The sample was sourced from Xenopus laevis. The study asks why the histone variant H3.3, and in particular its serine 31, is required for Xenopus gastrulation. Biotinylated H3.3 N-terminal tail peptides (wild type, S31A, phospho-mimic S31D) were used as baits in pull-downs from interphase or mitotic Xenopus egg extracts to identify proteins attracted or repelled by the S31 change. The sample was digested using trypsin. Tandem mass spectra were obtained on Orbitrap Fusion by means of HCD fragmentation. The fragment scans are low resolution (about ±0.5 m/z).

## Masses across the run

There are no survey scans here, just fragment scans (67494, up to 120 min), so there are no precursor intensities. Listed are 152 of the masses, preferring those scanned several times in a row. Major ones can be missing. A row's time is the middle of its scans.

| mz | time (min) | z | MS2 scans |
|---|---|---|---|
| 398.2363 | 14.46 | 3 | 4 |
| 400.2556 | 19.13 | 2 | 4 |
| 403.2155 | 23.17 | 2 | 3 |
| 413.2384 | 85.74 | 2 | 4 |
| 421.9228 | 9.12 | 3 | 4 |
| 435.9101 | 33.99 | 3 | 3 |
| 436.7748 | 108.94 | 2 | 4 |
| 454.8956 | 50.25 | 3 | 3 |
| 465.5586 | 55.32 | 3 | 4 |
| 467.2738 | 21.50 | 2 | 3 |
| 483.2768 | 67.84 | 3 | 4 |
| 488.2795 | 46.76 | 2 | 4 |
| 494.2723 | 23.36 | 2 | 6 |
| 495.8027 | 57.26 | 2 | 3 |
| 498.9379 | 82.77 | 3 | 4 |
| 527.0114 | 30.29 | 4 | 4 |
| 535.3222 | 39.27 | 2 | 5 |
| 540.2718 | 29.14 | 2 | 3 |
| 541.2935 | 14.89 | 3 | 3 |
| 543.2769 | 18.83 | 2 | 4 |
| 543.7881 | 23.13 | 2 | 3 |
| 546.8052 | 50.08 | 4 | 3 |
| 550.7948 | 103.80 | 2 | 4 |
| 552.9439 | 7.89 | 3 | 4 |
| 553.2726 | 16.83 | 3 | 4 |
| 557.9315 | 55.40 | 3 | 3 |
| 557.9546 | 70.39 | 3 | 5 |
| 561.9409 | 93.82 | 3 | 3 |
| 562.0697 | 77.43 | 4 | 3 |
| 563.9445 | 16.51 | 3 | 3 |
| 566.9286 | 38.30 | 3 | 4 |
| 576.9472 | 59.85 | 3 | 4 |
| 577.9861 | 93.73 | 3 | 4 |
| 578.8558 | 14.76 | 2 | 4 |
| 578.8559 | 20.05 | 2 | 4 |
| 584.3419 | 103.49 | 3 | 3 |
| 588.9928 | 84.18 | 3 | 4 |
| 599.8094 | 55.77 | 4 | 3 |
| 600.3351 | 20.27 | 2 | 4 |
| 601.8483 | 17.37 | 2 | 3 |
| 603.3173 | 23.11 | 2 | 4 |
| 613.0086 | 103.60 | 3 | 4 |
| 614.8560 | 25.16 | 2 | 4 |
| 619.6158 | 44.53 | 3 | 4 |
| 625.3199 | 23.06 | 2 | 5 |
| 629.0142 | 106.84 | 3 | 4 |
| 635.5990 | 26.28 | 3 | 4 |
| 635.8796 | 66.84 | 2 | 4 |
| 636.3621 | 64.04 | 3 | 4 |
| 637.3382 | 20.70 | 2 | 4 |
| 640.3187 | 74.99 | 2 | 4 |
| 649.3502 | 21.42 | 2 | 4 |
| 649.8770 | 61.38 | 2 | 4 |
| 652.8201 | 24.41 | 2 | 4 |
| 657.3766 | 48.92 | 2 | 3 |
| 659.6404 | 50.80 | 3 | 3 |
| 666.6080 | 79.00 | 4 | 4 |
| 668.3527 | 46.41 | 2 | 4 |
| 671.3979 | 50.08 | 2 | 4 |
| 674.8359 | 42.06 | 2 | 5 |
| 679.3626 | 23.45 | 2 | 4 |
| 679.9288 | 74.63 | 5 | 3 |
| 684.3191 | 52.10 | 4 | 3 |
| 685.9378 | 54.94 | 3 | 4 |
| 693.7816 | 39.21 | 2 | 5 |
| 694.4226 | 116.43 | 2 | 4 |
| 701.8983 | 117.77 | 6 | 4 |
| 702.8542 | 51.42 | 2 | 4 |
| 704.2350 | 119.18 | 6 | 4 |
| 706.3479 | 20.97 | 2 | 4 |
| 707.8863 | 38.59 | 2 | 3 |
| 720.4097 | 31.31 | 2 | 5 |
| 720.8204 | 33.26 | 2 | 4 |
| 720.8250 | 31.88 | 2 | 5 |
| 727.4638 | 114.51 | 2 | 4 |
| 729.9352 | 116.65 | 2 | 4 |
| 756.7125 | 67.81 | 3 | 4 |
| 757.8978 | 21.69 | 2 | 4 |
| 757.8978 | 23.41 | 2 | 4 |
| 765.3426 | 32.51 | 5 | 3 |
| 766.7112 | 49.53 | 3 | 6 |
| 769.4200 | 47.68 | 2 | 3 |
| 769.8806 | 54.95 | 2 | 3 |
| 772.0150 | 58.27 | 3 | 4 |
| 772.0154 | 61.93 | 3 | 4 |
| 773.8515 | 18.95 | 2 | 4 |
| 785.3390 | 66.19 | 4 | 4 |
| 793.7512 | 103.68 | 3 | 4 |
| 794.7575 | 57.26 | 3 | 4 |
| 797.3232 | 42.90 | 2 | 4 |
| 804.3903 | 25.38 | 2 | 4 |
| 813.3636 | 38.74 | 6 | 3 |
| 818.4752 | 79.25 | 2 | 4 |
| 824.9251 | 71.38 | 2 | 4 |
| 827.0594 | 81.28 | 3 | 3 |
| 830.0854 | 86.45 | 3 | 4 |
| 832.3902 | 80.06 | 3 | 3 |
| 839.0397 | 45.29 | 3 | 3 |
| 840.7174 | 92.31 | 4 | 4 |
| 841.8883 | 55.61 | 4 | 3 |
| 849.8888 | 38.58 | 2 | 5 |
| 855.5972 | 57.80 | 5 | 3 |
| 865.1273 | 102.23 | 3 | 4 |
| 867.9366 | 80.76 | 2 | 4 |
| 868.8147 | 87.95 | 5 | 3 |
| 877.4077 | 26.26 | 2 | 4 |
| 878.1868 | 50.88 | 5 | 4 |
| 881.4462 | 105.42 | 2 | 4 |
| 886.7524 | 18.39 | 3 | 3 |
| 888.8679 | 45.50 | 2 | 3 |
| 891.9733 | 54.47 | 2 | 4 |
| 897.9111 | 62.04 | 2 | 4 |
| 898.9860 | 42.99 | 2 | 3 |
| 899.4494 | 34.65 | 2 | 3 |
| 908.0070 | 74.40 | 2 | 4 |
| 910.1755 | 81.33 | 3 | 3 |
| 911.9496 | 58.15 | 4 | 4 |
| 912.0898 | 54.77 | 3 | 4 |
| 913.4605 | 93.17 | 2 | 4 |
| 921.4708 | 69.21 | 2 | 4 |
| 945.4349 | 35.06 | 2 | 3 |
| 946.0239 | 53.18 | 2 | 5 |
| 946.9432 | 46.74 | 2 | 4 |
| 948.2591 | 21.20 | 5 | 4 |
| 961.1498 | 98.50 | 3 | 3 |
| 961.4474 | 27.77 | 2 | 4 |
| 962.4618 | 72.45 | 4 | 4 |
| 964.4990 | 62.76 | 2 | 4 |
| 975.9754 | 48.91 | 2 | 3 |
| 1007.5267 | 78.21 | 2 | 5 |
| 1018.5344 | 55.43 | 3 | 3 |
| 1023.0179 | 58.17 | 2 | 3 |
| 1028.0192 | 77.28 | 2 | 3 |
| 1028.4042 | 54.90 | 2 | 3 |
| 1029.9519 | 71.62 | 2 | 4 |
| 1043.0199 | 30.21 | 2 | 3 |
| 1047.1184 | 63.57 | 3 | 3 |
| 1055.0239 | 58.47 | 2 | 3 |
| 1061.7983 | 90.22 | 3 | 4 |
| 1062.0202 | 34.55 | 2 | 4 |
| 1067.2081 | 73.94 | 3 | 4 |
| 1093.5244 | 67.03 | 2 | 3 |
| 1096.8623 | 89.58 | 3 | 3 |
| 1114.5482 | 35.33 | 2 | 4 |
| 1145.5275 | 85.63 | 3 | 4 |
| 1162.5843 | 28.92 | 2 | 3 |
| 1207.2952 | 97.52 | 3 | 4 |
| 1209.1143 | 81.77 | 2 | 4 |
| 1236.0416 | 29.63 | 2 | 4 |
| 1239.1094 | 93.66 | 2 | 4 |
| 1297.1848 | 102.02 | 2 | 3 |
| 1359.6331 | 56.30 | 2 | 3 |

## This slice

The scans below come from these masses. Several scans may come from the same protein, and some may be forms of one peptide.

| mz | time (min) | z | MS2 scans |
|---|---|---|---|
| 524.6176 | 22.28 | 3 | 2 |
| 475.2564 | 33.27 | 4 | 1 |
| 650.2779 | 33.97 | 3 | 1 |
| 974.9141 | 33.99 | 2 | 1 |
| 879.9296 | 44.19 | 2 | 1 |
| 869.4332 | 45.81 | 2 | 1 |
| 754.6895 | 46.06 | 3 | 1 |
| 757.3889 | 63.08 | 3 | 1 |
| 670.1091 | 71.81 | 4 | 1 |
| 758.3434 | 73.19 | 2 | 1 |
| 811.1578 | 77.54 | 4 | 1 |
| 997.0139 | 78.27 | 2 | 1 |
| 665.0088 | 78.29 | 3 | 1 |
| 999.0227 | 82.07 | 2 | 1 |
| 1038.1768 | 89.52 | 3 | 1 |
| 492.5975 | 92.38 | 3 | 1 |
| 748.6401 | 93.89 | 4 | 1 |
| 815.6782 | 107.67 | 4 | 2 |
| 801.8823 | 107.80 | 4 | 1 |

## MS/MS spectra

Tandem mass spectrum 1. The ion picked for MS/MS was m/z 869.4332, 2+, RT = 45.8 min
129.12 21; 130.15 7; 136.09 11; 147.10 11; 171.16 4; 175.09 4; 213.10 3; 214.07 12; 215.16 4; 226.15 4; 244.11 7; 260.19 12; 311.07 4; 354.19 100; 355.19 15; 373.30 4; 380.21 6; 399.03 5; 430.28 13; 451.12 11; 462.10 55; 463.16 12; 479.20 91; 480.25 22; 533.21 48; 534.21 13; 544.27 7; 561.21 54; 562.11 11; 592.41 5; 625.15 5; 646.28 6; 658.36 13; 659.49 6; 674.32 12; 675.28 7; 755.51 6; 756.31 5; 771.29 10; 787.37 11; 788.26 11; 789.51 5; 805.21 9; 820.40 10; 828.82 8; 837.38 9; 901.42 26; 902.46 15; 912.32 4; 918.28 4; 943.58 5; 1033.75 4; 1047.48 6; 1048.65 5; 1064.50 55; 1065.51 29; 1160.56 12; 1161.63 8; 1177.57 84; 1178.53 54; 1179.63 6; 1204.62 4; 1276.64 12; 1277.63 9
Ranking: unidentified

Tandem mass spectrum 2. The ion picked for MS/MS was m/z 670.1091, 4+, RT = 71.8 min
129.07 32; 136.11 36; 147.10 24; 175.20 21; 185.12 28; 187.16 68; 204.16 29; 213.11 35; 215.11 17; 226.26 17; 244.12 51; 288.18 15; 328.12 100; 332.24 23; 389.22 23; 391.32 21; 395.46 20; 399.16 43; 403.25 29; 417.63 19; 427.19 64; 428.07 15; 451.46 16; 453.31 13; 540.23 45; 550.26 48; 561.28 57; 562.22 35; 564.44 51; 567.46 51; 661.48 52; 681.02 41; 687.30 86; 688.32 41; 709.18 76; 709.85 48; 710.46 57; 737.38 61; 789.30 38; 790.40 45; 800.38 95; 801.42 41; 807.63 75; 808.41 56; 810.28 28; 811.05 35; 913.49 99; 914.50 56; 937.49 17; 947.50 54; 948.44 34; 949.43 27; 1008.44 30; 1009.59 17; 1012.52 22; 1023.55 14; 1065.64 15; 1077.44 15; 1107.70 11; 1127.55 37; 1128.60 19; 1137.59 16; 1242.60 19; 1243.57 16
Ranking: unassigned

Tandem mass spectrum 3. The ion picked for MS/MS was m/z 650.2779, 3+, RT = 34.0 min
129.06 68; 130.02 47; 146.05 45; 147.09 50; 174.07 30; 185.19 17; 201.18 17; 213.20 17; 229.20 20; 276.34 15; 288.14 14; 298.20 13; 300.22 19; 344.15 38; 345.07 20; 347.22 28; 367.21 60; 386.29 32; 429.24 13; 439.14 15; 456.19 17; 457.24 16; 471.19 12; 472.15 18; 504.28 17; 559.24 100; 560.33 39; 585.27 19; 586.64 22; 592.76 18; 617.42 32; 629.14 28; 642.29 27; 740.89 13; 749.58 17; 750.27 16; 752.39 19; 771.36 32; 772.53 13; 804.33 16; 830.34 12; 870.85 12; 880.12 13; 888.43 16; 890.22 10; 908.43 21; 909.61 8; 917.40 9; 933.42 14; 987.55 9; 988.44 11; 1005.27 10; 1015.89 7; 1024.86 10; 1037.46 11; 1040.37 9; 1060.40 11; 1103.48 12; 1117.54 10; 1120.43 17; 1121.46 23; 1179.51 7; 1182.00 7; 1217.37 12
Ranking:
- [+42.0106]-MNGTMDHPDHPDPDSIK, confident
From: CUGBP Elav-like family member 1-A (cugbp1-a, O57406)
Peak labels: y1 +K = 147.09 | y3 +SI = 347.22 | y5 +PD = 559.24 | y7 +PD = 771.36 | y7 2+ = 386.29 | y8 +H = 908.43 | y10 +PD = 1120.43 | y13 2+ +MDH = 752.39 | y16 2+ +NGT = 888.43 | y16 3+ = 592.76 | b1 +[+42.0106]-M = 174.07 | b2 +N = 288.14 | y1-H2O = 129.06 | y10-NH3 = 1103.48 | a1 = 146.05 | y11 2+ or b11-H2O 2+ = 629.14 | y5 isotope = 560.33 | y7 isotope = 772.53 | y8 isotope = 909.61

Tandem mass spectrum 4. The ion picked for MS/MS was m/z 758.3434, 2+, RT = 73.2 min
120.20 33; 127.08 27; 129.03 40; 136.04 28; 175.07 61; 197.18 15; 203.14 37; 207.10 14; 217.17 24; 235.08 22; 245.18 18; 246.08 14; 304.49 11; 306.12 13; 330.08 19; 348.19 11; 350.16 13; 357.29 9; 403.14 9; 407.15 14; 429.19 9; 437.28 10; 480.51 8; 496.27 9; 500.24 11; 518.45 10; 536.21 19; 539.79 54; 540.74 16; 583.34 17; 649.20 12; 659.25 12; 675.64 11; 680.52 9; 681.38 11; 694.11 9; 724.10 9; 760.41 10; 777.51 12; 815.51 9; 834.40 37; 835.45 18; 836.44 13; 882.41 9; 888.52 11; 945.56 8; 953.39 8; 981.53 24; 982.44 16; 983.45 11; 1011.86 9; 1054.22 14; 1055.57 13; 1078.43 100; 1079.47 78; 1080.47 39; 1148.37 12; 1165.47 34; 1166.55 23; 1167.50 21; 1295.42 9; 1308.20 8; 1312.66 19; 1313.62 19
Ranking:
- AMFSPFGQIEECR with an M+1 precursor, confident
From: CUGBP Elav-like family member 1-A (cugbp1-a, O57406)
Peak labels: y3 +ECR = 407.15 | y4 +E = 536.21 | y5 +I = 649.20 | y6 +Q = 777.51 | y7 +G = 834.40 | y8 +F = 981.53 | y9 +P = 1078.43 | y9 2+ = 539.79 | y10 +S = 1165.47 | y10 2+ = 583.34 | y11 +F = 1312.66 | b2 +AM = 203.14 | b3 +F = 350.16 | b4 +S = 437.28 | b6 +PF = 681.38 | y6-NH3 = 760.41 | y1 or a2 = 175.07 | imm. F = 120.20 | y7 isotope = 835.45 | y8 isotope = 982.44 | y9 isotope = 1079.47 | y10 isotope = 1166.55 | y11 isotope = 1313.62

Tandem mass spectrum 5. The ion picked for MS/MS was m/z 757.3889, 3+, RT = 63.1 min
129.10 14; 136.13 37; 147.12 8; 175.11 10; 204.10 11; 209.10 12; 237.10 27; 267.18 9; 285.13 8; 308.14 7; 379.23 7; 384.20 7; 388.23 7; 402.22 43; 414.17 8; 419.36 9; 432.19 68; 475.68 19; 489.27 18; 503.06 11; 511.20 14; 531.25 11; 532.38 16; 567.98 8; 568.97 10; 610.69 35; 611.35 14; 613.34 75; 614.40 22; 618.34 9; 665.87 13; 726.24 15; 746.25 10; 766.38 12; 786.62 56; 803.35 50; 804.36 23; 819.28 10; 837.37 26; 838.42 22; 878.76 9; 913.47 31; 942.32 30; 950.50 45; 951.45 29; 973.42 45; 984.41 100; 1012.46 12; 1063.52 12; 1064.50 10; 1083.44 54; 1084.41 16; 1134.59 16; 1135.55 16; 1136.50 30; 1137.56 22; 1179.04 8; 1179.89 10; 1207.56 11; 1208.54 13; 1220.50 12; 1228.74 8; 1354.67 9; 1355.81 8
Ranking:
- MIHEPSAALLAYGIGQESPTGK, confident
From: Heat shock 70 kDa protein 14-A (hspa14-a, A5D8N7) (or a close relative)
Peak labels: y1 +K = 147.12 | y2 +G = 204.10 | y4 +PT = 402.22 | y5 +S = 489.27 | y6 +E = 618.34 | y7 +Q = 746.25 | y8 +G = 803.35 | y10 +GI = 973.42 | y11 +Y = 1136.50 | y11 2+ = 568.97 | y12 +A = 1207.56 | b4 = 511.20 | b7 +PSA = 766.38 | b8 +A = 837.37 | b8 2+ = 419.36 | b9 +L = 950.50 | b9 2+ = 475.68 | b10 +L = 1063.52 | b10 2+ = 532.38 | b11 +A = 1134.59 | b11 2+ = 567.98 | b13 +YG = 1354.67 | y1-H2O = 129.10 | y4-H2O = 384.20 | b8-H2O = 819.28 | imm. Y = 136.13 | y8 isotope = 804.36 | b9 isotope = 951.45 | b10 isotope = 1064.50 | y11 isotope = 1137.56 | b13 isotope = 1355.81

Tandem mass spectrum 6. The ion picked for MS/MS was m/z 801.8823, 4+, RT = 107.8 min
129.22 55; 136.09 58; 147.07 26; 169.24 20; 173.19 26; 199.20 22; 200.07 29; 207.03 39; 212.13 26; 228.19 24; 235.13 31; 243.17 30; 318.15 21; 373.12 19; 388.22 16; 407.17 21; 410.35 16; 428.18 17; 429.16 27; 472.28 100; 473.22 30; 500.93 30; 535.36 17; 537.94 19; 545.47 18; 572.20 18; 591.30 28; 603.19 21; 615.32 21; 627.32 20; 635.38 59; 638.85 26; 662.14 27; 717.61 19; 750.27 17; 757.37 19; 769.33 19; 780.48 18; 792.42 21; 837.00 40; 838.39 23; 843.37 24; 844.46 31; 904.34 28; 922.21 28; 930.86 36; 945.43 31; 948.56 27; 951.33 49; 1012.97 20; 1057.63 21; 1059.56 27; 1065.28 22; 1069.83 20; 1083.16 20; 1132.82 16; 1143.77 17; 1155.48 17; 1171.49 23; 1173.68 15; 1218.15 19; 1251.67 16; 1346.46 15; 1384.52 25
Ranking:
- AYAGDIANQVASDAVQVFGGNGFNSDYPVEK with an M+1 precursor, leaning
- AYAGDIANQVASDAVQVFGGN[+0.9840]GFNSDYPVEK, doubtful
From: Medium-chain specific acyl-CoA dehydrogenase, mitochondrial (acadm.L, Q6DEB8)
Peak labels, taking the likeliest candidate: y1 +K = 147.07 | y4 +PVE = 472.28 | y5 +Y = 635.38 | y5 2+ = 318.15 | y6 +D = 750.27 | y8 +NS = 951.33 | y10 +GF = 1155.48 | b2 +AY = 235.13 | b6 = 591.30 | b7 +A = 662.14 | b9 +NQ = 904.34 | y1-H2O = 129.22 | a2 = 207.03 | b17 2+ or y7 = 837.00 | imm. Y = 136.09 | y4 isotope = 473.22

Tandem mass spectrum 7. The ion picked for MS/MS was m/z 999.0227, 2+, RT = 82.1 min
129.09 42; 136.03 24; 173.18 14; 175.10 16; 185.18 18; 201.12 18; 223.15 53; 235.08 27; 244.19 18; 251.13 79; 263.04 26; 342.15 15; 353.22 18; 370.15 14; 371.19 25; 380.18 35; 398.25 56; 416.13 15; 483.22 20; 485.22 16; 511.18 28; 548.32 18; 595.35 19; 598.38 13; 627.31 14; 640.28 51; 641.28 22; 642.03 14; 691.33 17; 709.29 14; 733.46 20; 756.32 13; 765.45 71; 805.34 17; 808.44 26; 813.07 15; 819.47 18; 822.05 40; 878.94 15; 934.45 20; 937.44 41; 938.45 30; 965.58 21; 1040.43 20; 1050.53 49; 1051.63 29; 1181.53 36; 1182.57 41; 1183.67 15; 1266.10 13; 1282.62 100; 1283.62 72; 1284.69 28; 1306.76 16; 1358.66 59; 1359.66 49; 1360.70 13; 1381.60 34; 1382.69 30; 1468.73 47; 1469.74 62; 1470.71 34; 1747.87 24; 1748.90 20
Ranking:
- LGGTSLSVTMIEVNSGIYR, confident
From: Heat shock 70 kDa protein 14-A (hspa14-a, A5D8N7) (or a close relative)
Peak labels: y1 +R = 175.10 | y5 = 595.35 | y6 +N = 709.29 | y7 +V = 808.44 | y8 +E = 937.44 | y9 +I = 1050.53 | y10 +M = 1181.53 | y11 +T = 1282.62 | y12 +V = 1381.60 | y13 +S = 1468.73 | b5 = 416.13 | b5-H2O = 398.25 | b6-H2O = 511.18 | b7-H2O = 598.38 | y6-H2O or y12 2+ = 691.33 | imm. Y = 136.03 | y8 isotope = 938.45 | y9 isotope = 1051.63 | y11 isotope = 1283.62 | y12 isotope = 1382.69

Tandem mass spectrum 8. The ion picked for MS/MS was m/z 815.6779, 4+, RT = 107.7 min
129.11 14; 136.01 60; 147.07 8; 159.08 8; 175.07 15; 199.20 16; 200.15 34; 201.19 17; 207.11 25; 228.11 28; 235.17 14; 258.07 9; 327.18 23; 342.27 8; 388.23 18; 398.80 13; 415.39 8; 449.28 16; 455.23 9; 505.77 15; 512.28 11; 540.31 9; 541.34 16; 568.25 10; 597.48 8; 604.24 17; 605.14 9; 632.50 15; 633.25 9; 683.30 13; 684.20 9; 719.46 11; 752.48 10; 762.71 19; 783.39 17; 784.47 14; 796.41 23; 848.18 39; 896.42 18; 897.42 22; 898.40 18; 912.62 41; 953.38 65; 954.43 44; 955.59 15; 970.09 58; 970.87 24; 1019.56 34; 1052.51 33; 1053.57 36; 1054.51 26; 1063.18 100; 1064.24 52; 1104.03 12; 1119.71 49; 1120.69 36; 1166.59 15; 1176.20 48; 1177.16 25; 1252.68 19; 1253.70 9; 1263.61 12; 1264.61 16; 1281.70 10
Ranking:
- YAYGLDLILLSVDEGISGYRDDSLQTVKR, confident
From: Cytoplasmic tRNA 2-thiolation protein 1 (ctu1, Q05AW7)
Peak labels: y1 +R = 175.07 | y15 2+ = 848.18 | y16 2+ +E = 912.62 | y17 2+ +D = 970.09 | y18 2+ +V = 1019.56 | y19 2+ +S = 1063.18 | y20 2+ +L = 1119.71 | y21 2+ +L = 1176.20 | b2 +YA = 235.17 | b4 +YG = 455.23 | b5 +L = 568.25 | b6 +D = 683.30 | b7 +L = 796.41 | b14 2+ = 783.39 | a2 = 207.11 | a5 = 540.31 | imm. Y = 136.01

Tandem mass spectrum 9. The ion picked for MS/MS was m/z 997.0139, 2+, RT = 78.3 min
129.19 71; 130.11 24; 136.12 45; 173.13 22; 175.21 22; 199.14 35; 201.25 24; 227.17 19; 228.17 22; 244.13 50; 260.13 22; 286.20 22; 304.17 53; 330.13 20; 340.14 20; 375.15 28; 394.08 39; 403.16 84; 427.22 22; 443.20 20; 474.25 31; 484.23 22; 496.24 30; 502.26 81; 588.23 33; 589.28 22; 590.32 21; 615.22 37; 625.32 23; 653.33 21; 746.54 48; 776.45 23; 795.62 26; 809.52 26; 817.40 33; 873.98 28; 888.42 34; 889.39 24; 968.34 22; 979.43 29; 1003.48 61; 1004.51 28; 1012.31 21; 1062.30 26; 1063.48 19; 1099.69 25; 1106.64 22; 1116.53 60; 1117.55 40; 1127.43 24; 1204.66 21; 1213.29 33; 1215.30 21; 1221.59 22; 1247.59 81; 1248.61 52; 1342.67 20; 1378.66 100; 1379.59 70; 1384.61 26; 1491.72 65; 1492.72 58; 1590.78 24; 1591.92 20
Ranking:
- TSDVVIMMLDATKGEVQR, fairly confident
From: Developmentally-regulated GTP-binding protein 2 (drg2.S, Q76FS4)
Peak labels: y1 +R = 175.21 | y5 = 588.23 | y7 +TK = 817.40 | y8 +A = 888.42 | y9 +D = 1003.48 | y10 +L = 1116.53 | y11 +M = 1247.59 | y12 +M = 1378.66 | y13 +I = 1491.72 | y13 2+ = 746.54 | y14 +V = 1590.78 | b3 +TSD = 304.17 | b4 +V = 403.16 | b6 +VI = 615.22 | b5-H2O = 484.23 | a4 = 375.15 | a5 = 474.25 | y2-NH3 or b3-H2O = 286.20 | b5 or y9 2+ = 502.26 | y8 isotope = 889.39 | y9 isotope = 1004.51 | y10 isotope = 1117.55 | y11 isotope = 1248.61 | y12 isotope = 1379.59 | y13 isotope = 1492.72 | y14 isotope = 1591.92

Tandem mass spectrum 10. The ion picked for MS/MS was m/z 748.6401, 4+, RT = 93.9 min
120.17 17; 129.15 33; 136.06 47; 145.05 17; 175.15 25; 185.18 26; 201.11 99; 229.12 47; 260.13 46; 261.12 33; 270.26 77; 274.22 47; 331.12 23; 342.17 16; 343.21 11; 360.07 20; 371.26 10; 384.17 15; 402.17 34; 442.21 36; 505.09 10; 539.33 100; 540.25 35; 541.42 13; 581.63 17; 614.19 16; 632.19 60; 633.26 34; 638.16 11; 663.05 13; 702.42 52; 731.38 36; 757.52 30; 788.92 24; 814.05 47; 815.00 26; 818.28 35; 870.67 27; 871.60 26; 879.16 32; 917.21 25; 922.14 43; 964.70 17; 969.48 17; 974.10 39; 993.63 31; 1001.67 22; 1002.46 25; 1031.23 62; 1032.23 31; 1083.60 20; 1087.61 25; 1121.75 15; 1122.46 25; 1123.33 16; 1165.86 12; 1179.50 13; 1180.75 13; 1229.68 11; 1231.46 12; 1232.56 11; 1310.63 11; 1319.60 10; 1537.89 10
Ranking:
- DLEAIRPSSIIDIIHSGENLSVNEDVR, confident
From: Cytoplasmic tRNA 2-thiolation protein 1 (ctu1, Q05AW7)
Peak labels: y1 +R = 175.15 | y2 +V = 274.22 | y5 +NED = 632.19 | y6 +V = 731.38 | y7 +S = 818.28 | y11 = 1231.46 | y24 3+ = 879.16 | y25 3+ +E = 922.14 | b2 +DL = 229.12 | b8 2+ = 442.21 | b9 +S = 969.48 | b12 +IID = 1310.63 | b18 2+ = 974.10 | b19 2+ +N = 1031.23 | b20 2+ +L = 1087.61 | b22 2+ +SV = 1180.75 | y3-H2O = 371.26 | a2 = 201.11 | y11 isotope = 1232.56

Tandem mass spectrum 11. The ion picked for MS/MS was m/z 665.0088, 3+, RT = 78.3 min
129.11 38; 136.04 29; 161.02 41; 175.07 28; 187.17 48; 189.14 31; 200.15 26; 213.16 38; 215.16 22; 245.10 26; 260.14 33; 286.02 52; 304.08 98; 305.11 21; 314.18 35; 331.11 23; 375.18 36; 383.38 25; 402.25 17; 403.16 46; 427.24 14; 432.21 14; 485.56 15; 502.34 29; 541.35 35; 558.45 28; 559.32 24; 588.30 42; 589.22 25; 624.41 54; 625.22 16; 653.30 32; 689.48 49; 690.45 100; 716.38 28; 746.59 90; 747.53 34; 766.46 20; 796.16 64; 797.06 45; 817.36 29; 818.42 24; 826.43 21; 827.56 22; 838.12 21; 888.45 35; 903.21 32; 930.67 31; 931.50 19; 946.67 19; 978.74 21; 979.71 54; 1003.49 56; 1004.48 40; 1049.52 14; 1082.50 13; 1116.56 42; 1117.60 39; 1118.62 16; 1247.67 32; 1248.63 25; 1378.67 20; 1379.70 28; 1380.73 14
Same neutral mass as scan 9, in a different charge state and at about the same time. The peaks in common include scan 9's y5, y7, y8, y9, y10, y11, y12 and y13 2+.
Ranking:
- TSDVVIMMLDATKGEVQR, confident
From: Developmentally-regulated GTP-binding protein 2 (drg2.S, Q76FS4)
Peak labels: y1 +R = 175.07 | y3 +VQ = 402.25 | y5 +GE = 588.30 | y6 +K = 716.38 | y7 +T = 817.36 | y8 +A = 888.45 | y9 +D = 1003.49 | y10 +L = 1116.56 | y11 +M = 1247.67 | y11 2+ = 624.41 | y12 +M = 1378.67 | y13 2+ +I = 746.59 | y14 2+ +V = 796.16 | y16 2+ +DV = 903.21 | y17 2+ +S = 946.67 | b2 +TS = 189.14 | b3 +D = 304.08 | b4 +V = 403.16 | a2 = 161.02 | y9 2+ or b5 = 502.34 | y9 isotope = 1004.48 | y11 isotope = 1248.63

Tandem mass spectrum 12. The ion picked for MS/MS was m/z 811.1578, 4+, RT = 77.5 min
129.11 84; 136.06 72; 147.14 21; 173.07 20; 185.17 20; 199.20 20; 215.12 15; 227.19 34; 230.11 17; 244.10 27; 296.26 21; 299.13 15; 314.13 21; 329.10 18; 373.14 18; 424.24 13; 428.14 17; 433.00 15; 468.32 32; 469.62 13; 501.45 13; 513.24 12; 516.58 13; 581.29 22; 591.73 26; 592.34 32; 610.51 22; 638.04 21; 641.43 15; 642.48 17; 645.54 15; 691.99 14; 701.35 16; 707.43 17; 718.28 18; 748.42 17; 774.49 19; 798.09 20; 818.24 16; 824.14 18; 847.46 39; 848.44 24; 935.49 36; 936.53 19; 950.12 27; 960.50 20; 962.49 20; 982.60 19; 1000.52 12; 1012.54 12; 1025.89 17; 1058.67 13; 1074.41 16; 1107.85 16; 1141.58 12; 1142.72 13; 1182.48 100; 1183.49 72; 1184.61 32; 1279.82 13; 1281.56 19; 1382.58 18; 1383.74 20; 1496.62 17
Ranking:
- MKETAQSALGSDVNDVVITVPFDFGESQKK with an M+1 precursor, leaning
- MKETAQSALGSDVN[+0.9840]DVVITVPFDFGESQKK, doubtful
From: Heat shock 70 kDa protein 14-A (hspa14-a, A5D8N7) (or a close relative)
Peak labels, taking the likeliest candidate: y1 +K = 147.14 | y10 = 1182.48 | y11 +V = 1281.56 | y11 2+ = 641.43 | y12 +T = 1382.58 | y12 2+ = 691.99 | y14 2+ +VI = 798.09 | y17 2+ +NDV = 962.49 | b8 2+ = 424.24 | b9 +L = 960.50 | b12 2+ +GSD = 610.51 | b15 2+ +VND = 774.49 | b16 2+ +V = 824.14 | y1-H2O = 129.11 | b10-NH3 = 1000.52 | y13 2+ or a7 = 748.42 | b8 or y15 2+ = 847.46 | y10 isotope = 1183.49

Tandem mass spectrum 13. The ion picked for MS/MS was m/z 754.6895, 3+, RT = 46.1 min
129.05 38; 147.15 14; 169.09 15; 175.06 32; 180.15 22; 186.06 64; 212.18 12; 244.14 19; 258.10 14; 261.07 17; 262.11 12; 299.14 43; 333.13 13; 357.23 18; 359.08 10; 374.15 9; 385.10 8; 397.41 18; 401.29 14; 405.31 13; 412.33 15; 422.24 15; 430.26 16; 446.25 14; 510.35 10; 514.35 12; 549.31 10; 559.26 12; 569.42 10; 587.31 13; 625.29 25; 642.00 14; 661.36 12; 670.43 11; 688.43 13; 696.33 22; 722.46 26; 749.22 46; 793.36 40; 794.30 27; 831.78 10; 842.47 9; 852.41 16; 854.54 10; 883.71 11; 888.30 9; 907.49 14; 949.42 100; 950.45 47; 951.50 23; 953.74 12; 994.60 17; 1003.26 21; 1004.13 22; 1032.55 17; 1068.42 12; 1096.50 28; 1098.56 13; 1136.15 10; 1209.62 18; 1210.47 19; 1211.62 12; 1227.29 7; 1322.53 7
Ranking:
- QEVEDRELNNQNPWTFSR, confident
From: Large ribosomal subunit protein uL16m (mrpl16.S, Q0IH18)
Peak labels: y1 +R = 175.06 | y4 +TFS = 510.35 | y5 +W = 696.33 | y6 +P = 793.36 | y6 2+ = 397.41 | y7 +N = 907.49 | y13 2+ = 831.78 | y15 2+ +ED = 953.74 | y16 2+ +V = 1003.26 | b2 +QE = 258.10 | b3 +V = 357.23 | b10 = 1227.29

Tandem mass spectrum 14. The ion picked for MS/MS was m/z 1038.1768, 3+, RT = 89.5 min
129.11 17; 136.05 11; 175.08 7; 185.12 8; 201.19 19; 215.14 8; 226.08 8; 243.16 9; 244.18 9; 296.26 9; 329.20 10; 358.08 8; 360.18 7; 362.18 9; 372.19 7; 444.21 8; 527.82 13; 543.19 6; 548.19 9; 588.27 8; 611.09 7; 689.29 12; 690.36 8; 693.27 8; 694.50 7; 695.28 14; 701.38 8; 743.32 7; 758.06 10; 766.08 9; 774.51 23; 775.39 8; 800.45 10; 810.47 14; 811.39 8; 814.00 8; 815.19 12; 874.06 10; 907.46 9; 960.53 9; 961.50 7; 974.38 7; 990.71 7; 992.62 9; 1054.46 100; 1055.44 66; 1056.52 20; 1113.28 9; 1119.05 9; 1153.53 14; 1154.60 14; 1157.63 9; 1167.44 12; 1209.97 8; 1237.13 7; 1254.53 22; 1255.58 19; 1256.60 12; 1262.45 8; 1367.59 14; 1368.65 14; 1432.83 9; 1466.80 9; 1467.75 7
Ranking:
- MKETAQSALGSDVNDVVITVPFDFGESQK, fairly confident
From: Heat shock 70 kDa protein 14-A (hspa14-a, A5D8N7) (or a close relative)
Peak labels: y3 +SQK = 362.18 | y5 +GE = 548.19 | y6 +F = 695.28 | y7 +D = 810.47 | y9 +PF = 1054.46 | y9 2+ = 527.82 | y10 +V = 1153.53 | y11 +T = 1254.53 | y12 +I = 1367.59 | y13 +V = 1466.80 | b6 = 689.29 | b9 +SAL = 960.53 | y1-H2O = 129.11 | b2-NH3 = 243.16 | b3-NH3 = 372.19 | b5-H2O = 543.19 | b15 2+ or y14-H2O 2+ = 774.51 | y7 isotope = 811.39 | b9 isotope = 961.50 | y9 isotope = 1055.44 | y11 isotope = 1255.58 | y12 isotope = 1368.65 | y13 isotope = 1467.75

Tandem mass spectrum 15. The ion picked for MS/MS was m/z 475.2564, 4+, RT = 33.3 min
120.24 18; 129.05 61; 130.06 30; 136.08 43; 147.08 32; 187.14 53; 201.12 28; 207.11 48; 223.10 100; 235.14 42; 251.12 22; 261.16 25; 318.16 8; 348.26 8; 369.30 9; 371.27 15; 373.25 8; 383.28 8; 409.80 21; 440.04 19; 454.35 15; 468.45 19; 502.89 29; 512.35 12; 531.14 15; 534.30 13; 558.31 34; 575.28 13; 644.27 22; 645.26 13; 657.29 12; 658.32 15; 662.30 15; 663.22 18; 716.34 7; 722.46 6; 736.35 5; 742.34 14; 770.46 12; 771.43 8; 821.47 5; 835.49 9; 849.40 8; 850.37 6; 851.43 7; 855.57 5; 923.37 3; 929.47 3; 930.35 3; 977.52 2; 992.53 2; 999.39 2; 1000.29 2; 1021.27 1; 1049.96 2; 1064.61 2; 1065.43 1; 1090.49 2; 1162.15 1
Ranking:
- SYLGTKEDPHIVPSINK, confident
From: Cytochrome c oxidase subunit 5B, mitochondrial (cox5b.2.L, Q6INN4)
Peak labels: y1 +K = 147.08 | y2 +N = 261.16 | y5 +PSI = 558.31 | y6 +V = 657.29 | y7 +I = 770.46 | y8 2+ +H = 454.35 | y9 2+ +P = 502.89 | y14 3+ = 512.35 | b2 +SY = 251.12 | y1-H2O = 129.05 | a2 = 223.10 | b12-NH3 2+ or b12-H2O 2+ = 662.30 | imm. Y = 136.08

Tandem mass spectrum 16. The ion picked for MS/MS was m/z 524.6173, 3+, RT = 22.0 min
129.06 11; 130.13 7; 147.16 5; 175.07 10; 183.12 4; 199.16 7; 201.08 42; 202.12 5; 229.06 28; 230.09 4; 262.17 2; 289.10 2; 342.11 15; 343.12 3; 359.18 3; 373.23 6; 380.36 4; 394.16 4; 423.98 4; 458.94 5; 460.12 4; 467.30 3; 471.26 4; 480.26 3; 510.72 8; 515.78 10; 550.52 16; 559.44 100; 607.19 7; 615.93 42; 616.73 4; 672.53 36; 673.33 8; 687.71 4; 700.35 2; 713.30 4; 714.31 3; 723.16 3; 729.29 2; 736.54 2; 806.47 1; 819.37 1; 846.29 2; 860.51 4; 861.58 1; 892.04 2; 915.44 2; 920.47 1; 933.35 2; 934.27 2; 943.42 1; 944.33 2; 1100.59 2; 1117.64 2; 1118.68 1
Ranking:
- DLLLPSSEEEKRR, confident
From: a variant or close relative of Small ribosomal subunit protein eS27 (rps27, P47904)
Peak labels: y1 +R = 175.07 | y5 2+ = 359.18 | y6 2+ +E = 423.98 | y7 2+ +S = 467.30 | y8 2+ +S = 510.72 | y9 2+ +P = 559.44 | y9 3+ = 373.23 | y10 2+ +L = 615.93 | y11 2+ +L = 672.53 | b2 +DL = 229.06 | b3 +L = 342.11 | a2 = 201.08 | y9-H2O 2+ or y9-NH3 2+ = 550.52

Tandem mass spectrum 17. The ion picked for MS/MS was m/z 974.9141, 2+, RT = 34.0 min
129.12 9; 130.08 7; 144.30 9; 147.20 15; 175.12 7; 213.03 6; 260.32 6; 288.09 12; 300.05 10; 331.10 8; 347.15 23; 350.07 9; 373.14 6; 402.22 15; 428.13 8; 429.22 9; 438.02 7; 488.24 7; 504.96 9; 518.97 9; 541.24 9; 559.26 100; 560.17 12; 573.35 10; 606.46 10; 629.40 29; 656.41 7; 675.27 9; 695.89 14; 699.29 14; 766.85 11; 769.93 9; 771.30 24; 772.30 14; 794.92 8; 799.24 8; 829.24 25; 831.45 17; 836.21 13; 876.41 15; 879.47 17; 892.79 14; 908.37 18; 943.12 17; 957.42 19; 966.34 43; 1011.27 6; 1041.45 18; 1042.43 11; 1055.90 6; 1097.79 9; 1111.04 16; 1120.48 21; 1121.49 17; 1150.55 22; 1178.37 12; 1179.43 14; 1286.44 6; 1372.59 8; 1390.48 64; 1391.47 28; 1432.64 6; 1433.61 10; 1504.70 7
The same neutral mass as scan 3, at another charge and at about the same time. Recurring here: scan 3's b2, y1, y3, y5, y7, y8 and y10.
Ranking:
- [+42.0106]-MNGTMDHPDHPDPDSIK, confident
From: CUGBP Elav-like family member 1-A (cugbp1-a, O57406)
Peak labels: y1 +K = 147.20 | y2 +I = 260.32 | y3 +S = 347.15 | y5 +PD = 559.26 | y7 +PD = 771.30 | y8 +H = 908.37 | y10 +PD = 1120.48 | y12 +DH = 1372.59 | y15 2+ +GTM = 831.45 | b2 +[+42.0106]-MN = 288.09 | b7 = 829.24 | b9 +PD = 1041.45 | b10 +H = 1178.37 | b12 +PD = 1390.48 | b12 2+ = 695.89 | y1-H2O = 129.12 | y5-H2O = 541.24 | y6-H2O = 656.41 | y16-H2O 2+ = 879.47 | b4-H2O = 428.13 | b4-NH3 = 429.22 | b6-NH3 = 675.27 | precursor-H2O 2+ = 966.34 | y7 isotope = 772.30 | b9 isotope = 1042.43 | y10 isotope = 1121.49 | b12 isotope = 1391.47

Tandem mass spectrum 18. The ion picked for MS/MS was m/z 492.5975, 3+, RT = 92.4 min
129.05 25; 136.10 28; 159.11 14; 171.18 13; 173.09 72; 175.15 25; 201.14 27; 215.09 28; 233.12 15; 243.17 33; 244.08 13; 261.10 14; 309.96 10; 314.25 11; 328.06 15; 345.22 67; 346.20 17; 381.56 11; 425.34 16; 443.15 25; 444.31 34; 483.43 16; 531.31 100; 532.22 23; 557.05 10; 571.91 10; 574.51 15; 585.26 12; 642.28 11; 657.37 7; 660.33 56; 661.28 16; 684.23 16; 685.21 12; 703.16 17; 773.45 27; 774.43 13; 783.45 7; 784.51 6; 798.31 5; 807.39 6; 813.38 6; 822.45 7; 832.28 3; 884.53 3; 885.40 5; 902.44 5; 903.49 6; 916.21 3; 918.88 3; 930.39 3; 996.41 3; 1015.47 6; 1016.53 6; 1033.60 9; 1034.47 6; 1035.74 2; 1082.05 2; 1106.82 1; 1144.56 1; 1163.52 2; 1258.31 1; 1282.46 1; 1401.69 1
Ranking:
- SLLEMELESVGIR, confident
From: Developmentally-regulated GTP-binding protein 2 (drg2.S, Q76FS4)
Peak labels: y1 +R = 175.15 | y3 +GI = 345.22 | y4 +V = 444.31 | y5 +S = 531.31 | y6 +E = 660.33 | y7 +L = 773.45 | y8 +E = 902.44 | y9 +M = 1033.60 | b2 +SL = 201.14 | b3 +L = 314.25 | b4 +E = 443.15 | y8-H2O = 884.53 | y8-NH3 = 885.40 | b7-H2O = 798.31 | a2 = 173.09 | b12-H2O 2+ or y6-H2O = 642.28 | y5 isotope = 532.22 | y6 isotope = 661.28 | y7 isotope = 774.43 | y9 isotope = 1034.47

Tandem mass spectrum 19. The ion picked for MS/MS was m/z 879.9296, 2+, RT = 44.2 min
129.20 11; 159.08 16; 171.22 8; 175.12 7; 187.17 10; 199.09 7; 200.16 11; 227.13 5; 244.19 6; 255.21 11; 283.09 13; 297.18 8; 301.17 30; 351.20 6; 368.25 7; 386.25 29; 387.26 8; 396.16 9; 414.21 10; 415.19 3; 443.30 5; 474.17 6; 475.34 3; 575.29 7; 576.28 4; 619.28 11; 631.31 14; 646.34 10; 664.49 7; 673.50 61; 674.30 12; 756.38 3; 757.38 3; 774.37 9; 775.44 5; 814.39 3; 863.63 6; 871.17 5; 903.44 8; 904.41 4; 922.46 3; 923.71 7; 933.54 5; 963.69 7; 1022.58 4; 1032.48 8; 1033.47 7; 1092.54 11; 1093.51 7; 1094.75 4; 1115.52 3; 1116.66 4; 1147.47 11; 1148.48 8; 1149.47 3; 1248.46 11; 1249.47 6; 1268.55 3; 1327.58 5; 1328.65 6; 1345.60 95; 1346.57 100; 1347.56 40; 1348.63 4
Ranking:
- SVGGIPTDEEQATGLER, confident
From: Cytochrome c oxidase subunit 5B, mitochondrial (cox5b.2.L, Q6INN4)
Peak labels: y1 +R = 175.12 | y4 +GLE = 474.17 | y5 +T = 575.29 | y6 +A = 646.34 | y7 +Q = 774.37 | y8 +E = 903.44 | y9 +E = 1032.48 | y10 +D = 1147.47 | y11 +T = 1248.46 | y12 +P = 1345.60 | y12 2+ = 673.50 | b2 +SV = 187.17 | b3 +G = 244.19 | b4 +G = 301.17 | b5 +I = 414.21 | y7-H2O = 756.38 | y7-NH3 = 757.38 | y12-H2O = 1327.58 | y12-NH3 = 1328.65 | b3-NH3 = 227.13 | b4-H2O = 283.09 | b5-H2O = 396.16 | b13-NH3 = 1268.55 | a2 = 159.08 | a5 = 386.25 | b5 isotope = 415.19 | y7 isotope = 775.44 | y8 isotope = 904.41 | y10 isotope = 1148.48 | y11 isotope = 1249.47 | y12 isotope = 1346.57

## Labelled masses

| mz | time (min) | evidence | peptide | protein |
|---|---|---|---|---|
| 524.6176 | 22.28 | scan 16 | DLLLPSSEEEKRR | a variant or close relative of rps27 |
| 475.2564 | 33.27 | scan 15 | SYLGTKEDPHIVPSINK | cox5b.2.L |
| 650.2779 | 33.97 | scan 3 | [+42.0106]-MNGTMDHPDHPDPDSIK | cugbp1-a |
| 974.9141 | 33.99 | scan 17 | [+42.0106]-MNGTMDHPDHPDPDSIK | cugbp1-a |
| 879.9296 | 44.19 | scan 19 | SVGGIPTDEEQATGLER | cox5b.2.L |
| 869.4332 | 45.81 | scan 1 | unknown | - |
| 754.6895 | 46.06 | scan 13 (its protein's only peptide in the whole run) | QEVEDRELNNQNPWTFSR | mrpl16.S (rests on one peptide) |
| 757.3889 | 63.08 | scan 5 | MIHEPSAALLAYGIGQESPTGK | hspa14-a (or a close relative) |
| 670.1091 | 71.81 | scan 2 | unknown | - |
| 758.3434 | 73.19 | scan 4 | AMFSPFGQIEECR with an M+1 precursor | cugbp1-a |
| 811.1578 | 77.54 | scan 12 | MKETAQSALGSDVNDVVITVPFDFGESQKK with an M+1 precursor (uncertain) | hspa14-a (or a close relative) |
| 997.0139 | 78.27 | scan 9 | TSDVVIMMLDATKGEVQR | drg2.S |
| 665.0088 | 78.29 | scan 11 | TSDVVIMMLDATKGEVQR | drg2.S |
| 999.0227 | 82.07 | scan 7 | LGGTSLSVTMIEVNSGIYR | hspa14-a (or a close relative) |
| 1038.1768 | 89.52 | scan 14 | MKETAQSALGSDVNDVVITVPFDFGESQK | hspa14-a (or a close relative) |
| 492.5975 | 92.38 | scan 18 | SLLEMELESVGIR | drg2.S |
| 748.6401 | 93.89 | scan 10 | DLEAIRPSSIIDIIHSGENLSVNEDVR | ctu1 |
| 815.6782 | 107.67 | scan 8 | YAYGLDLILLSVDEGISGYRDDSLQTVKR | ctu1 |
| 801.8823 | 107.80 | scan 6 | AYAGDIANQVASDAVQVFGGNGFNSDYPVEK with an M+1 precursor (uncertain) | acadm.L |

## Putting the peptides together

- Scans 3, 4 and 17: 2 peptides of CUGBP Elav-like family member 1-A (cugbp1-a, O57406). These scans cover residues 1-17 and 126-138 of its 489 residues.
- Scans 5, 7, 12 and 14: 4 peptides of Heat shock 70 kDa protein 14-A (hspa14-a, A5D8N7). These scans cover residues 124-153, 169-190 and 198-216 of its 509 residues. Each could also come from a close relative.
- Scans 8 and 10: 2 peptides of Cytoplasmic tRNA 2-thiolation protein 1 (ctu1, Q05AW7). These scans cover residues 77-105 and 249-275 of its 341 residues.
- Scans 9, 11 and 18: 2 peptides of Developmentally-regulated GTP-binding protein 2 (drg2.S, Q76FS4). These scans cover residues 139-169 of its 364 residues.
- Scans 15 and 19: 2 peptides of Cytochrome c oxidase subunit 5B, mitochondrial (cox5b.2.L, Q6INN4). These scans cover residues 35-51 and 71-87 of its 131 residues.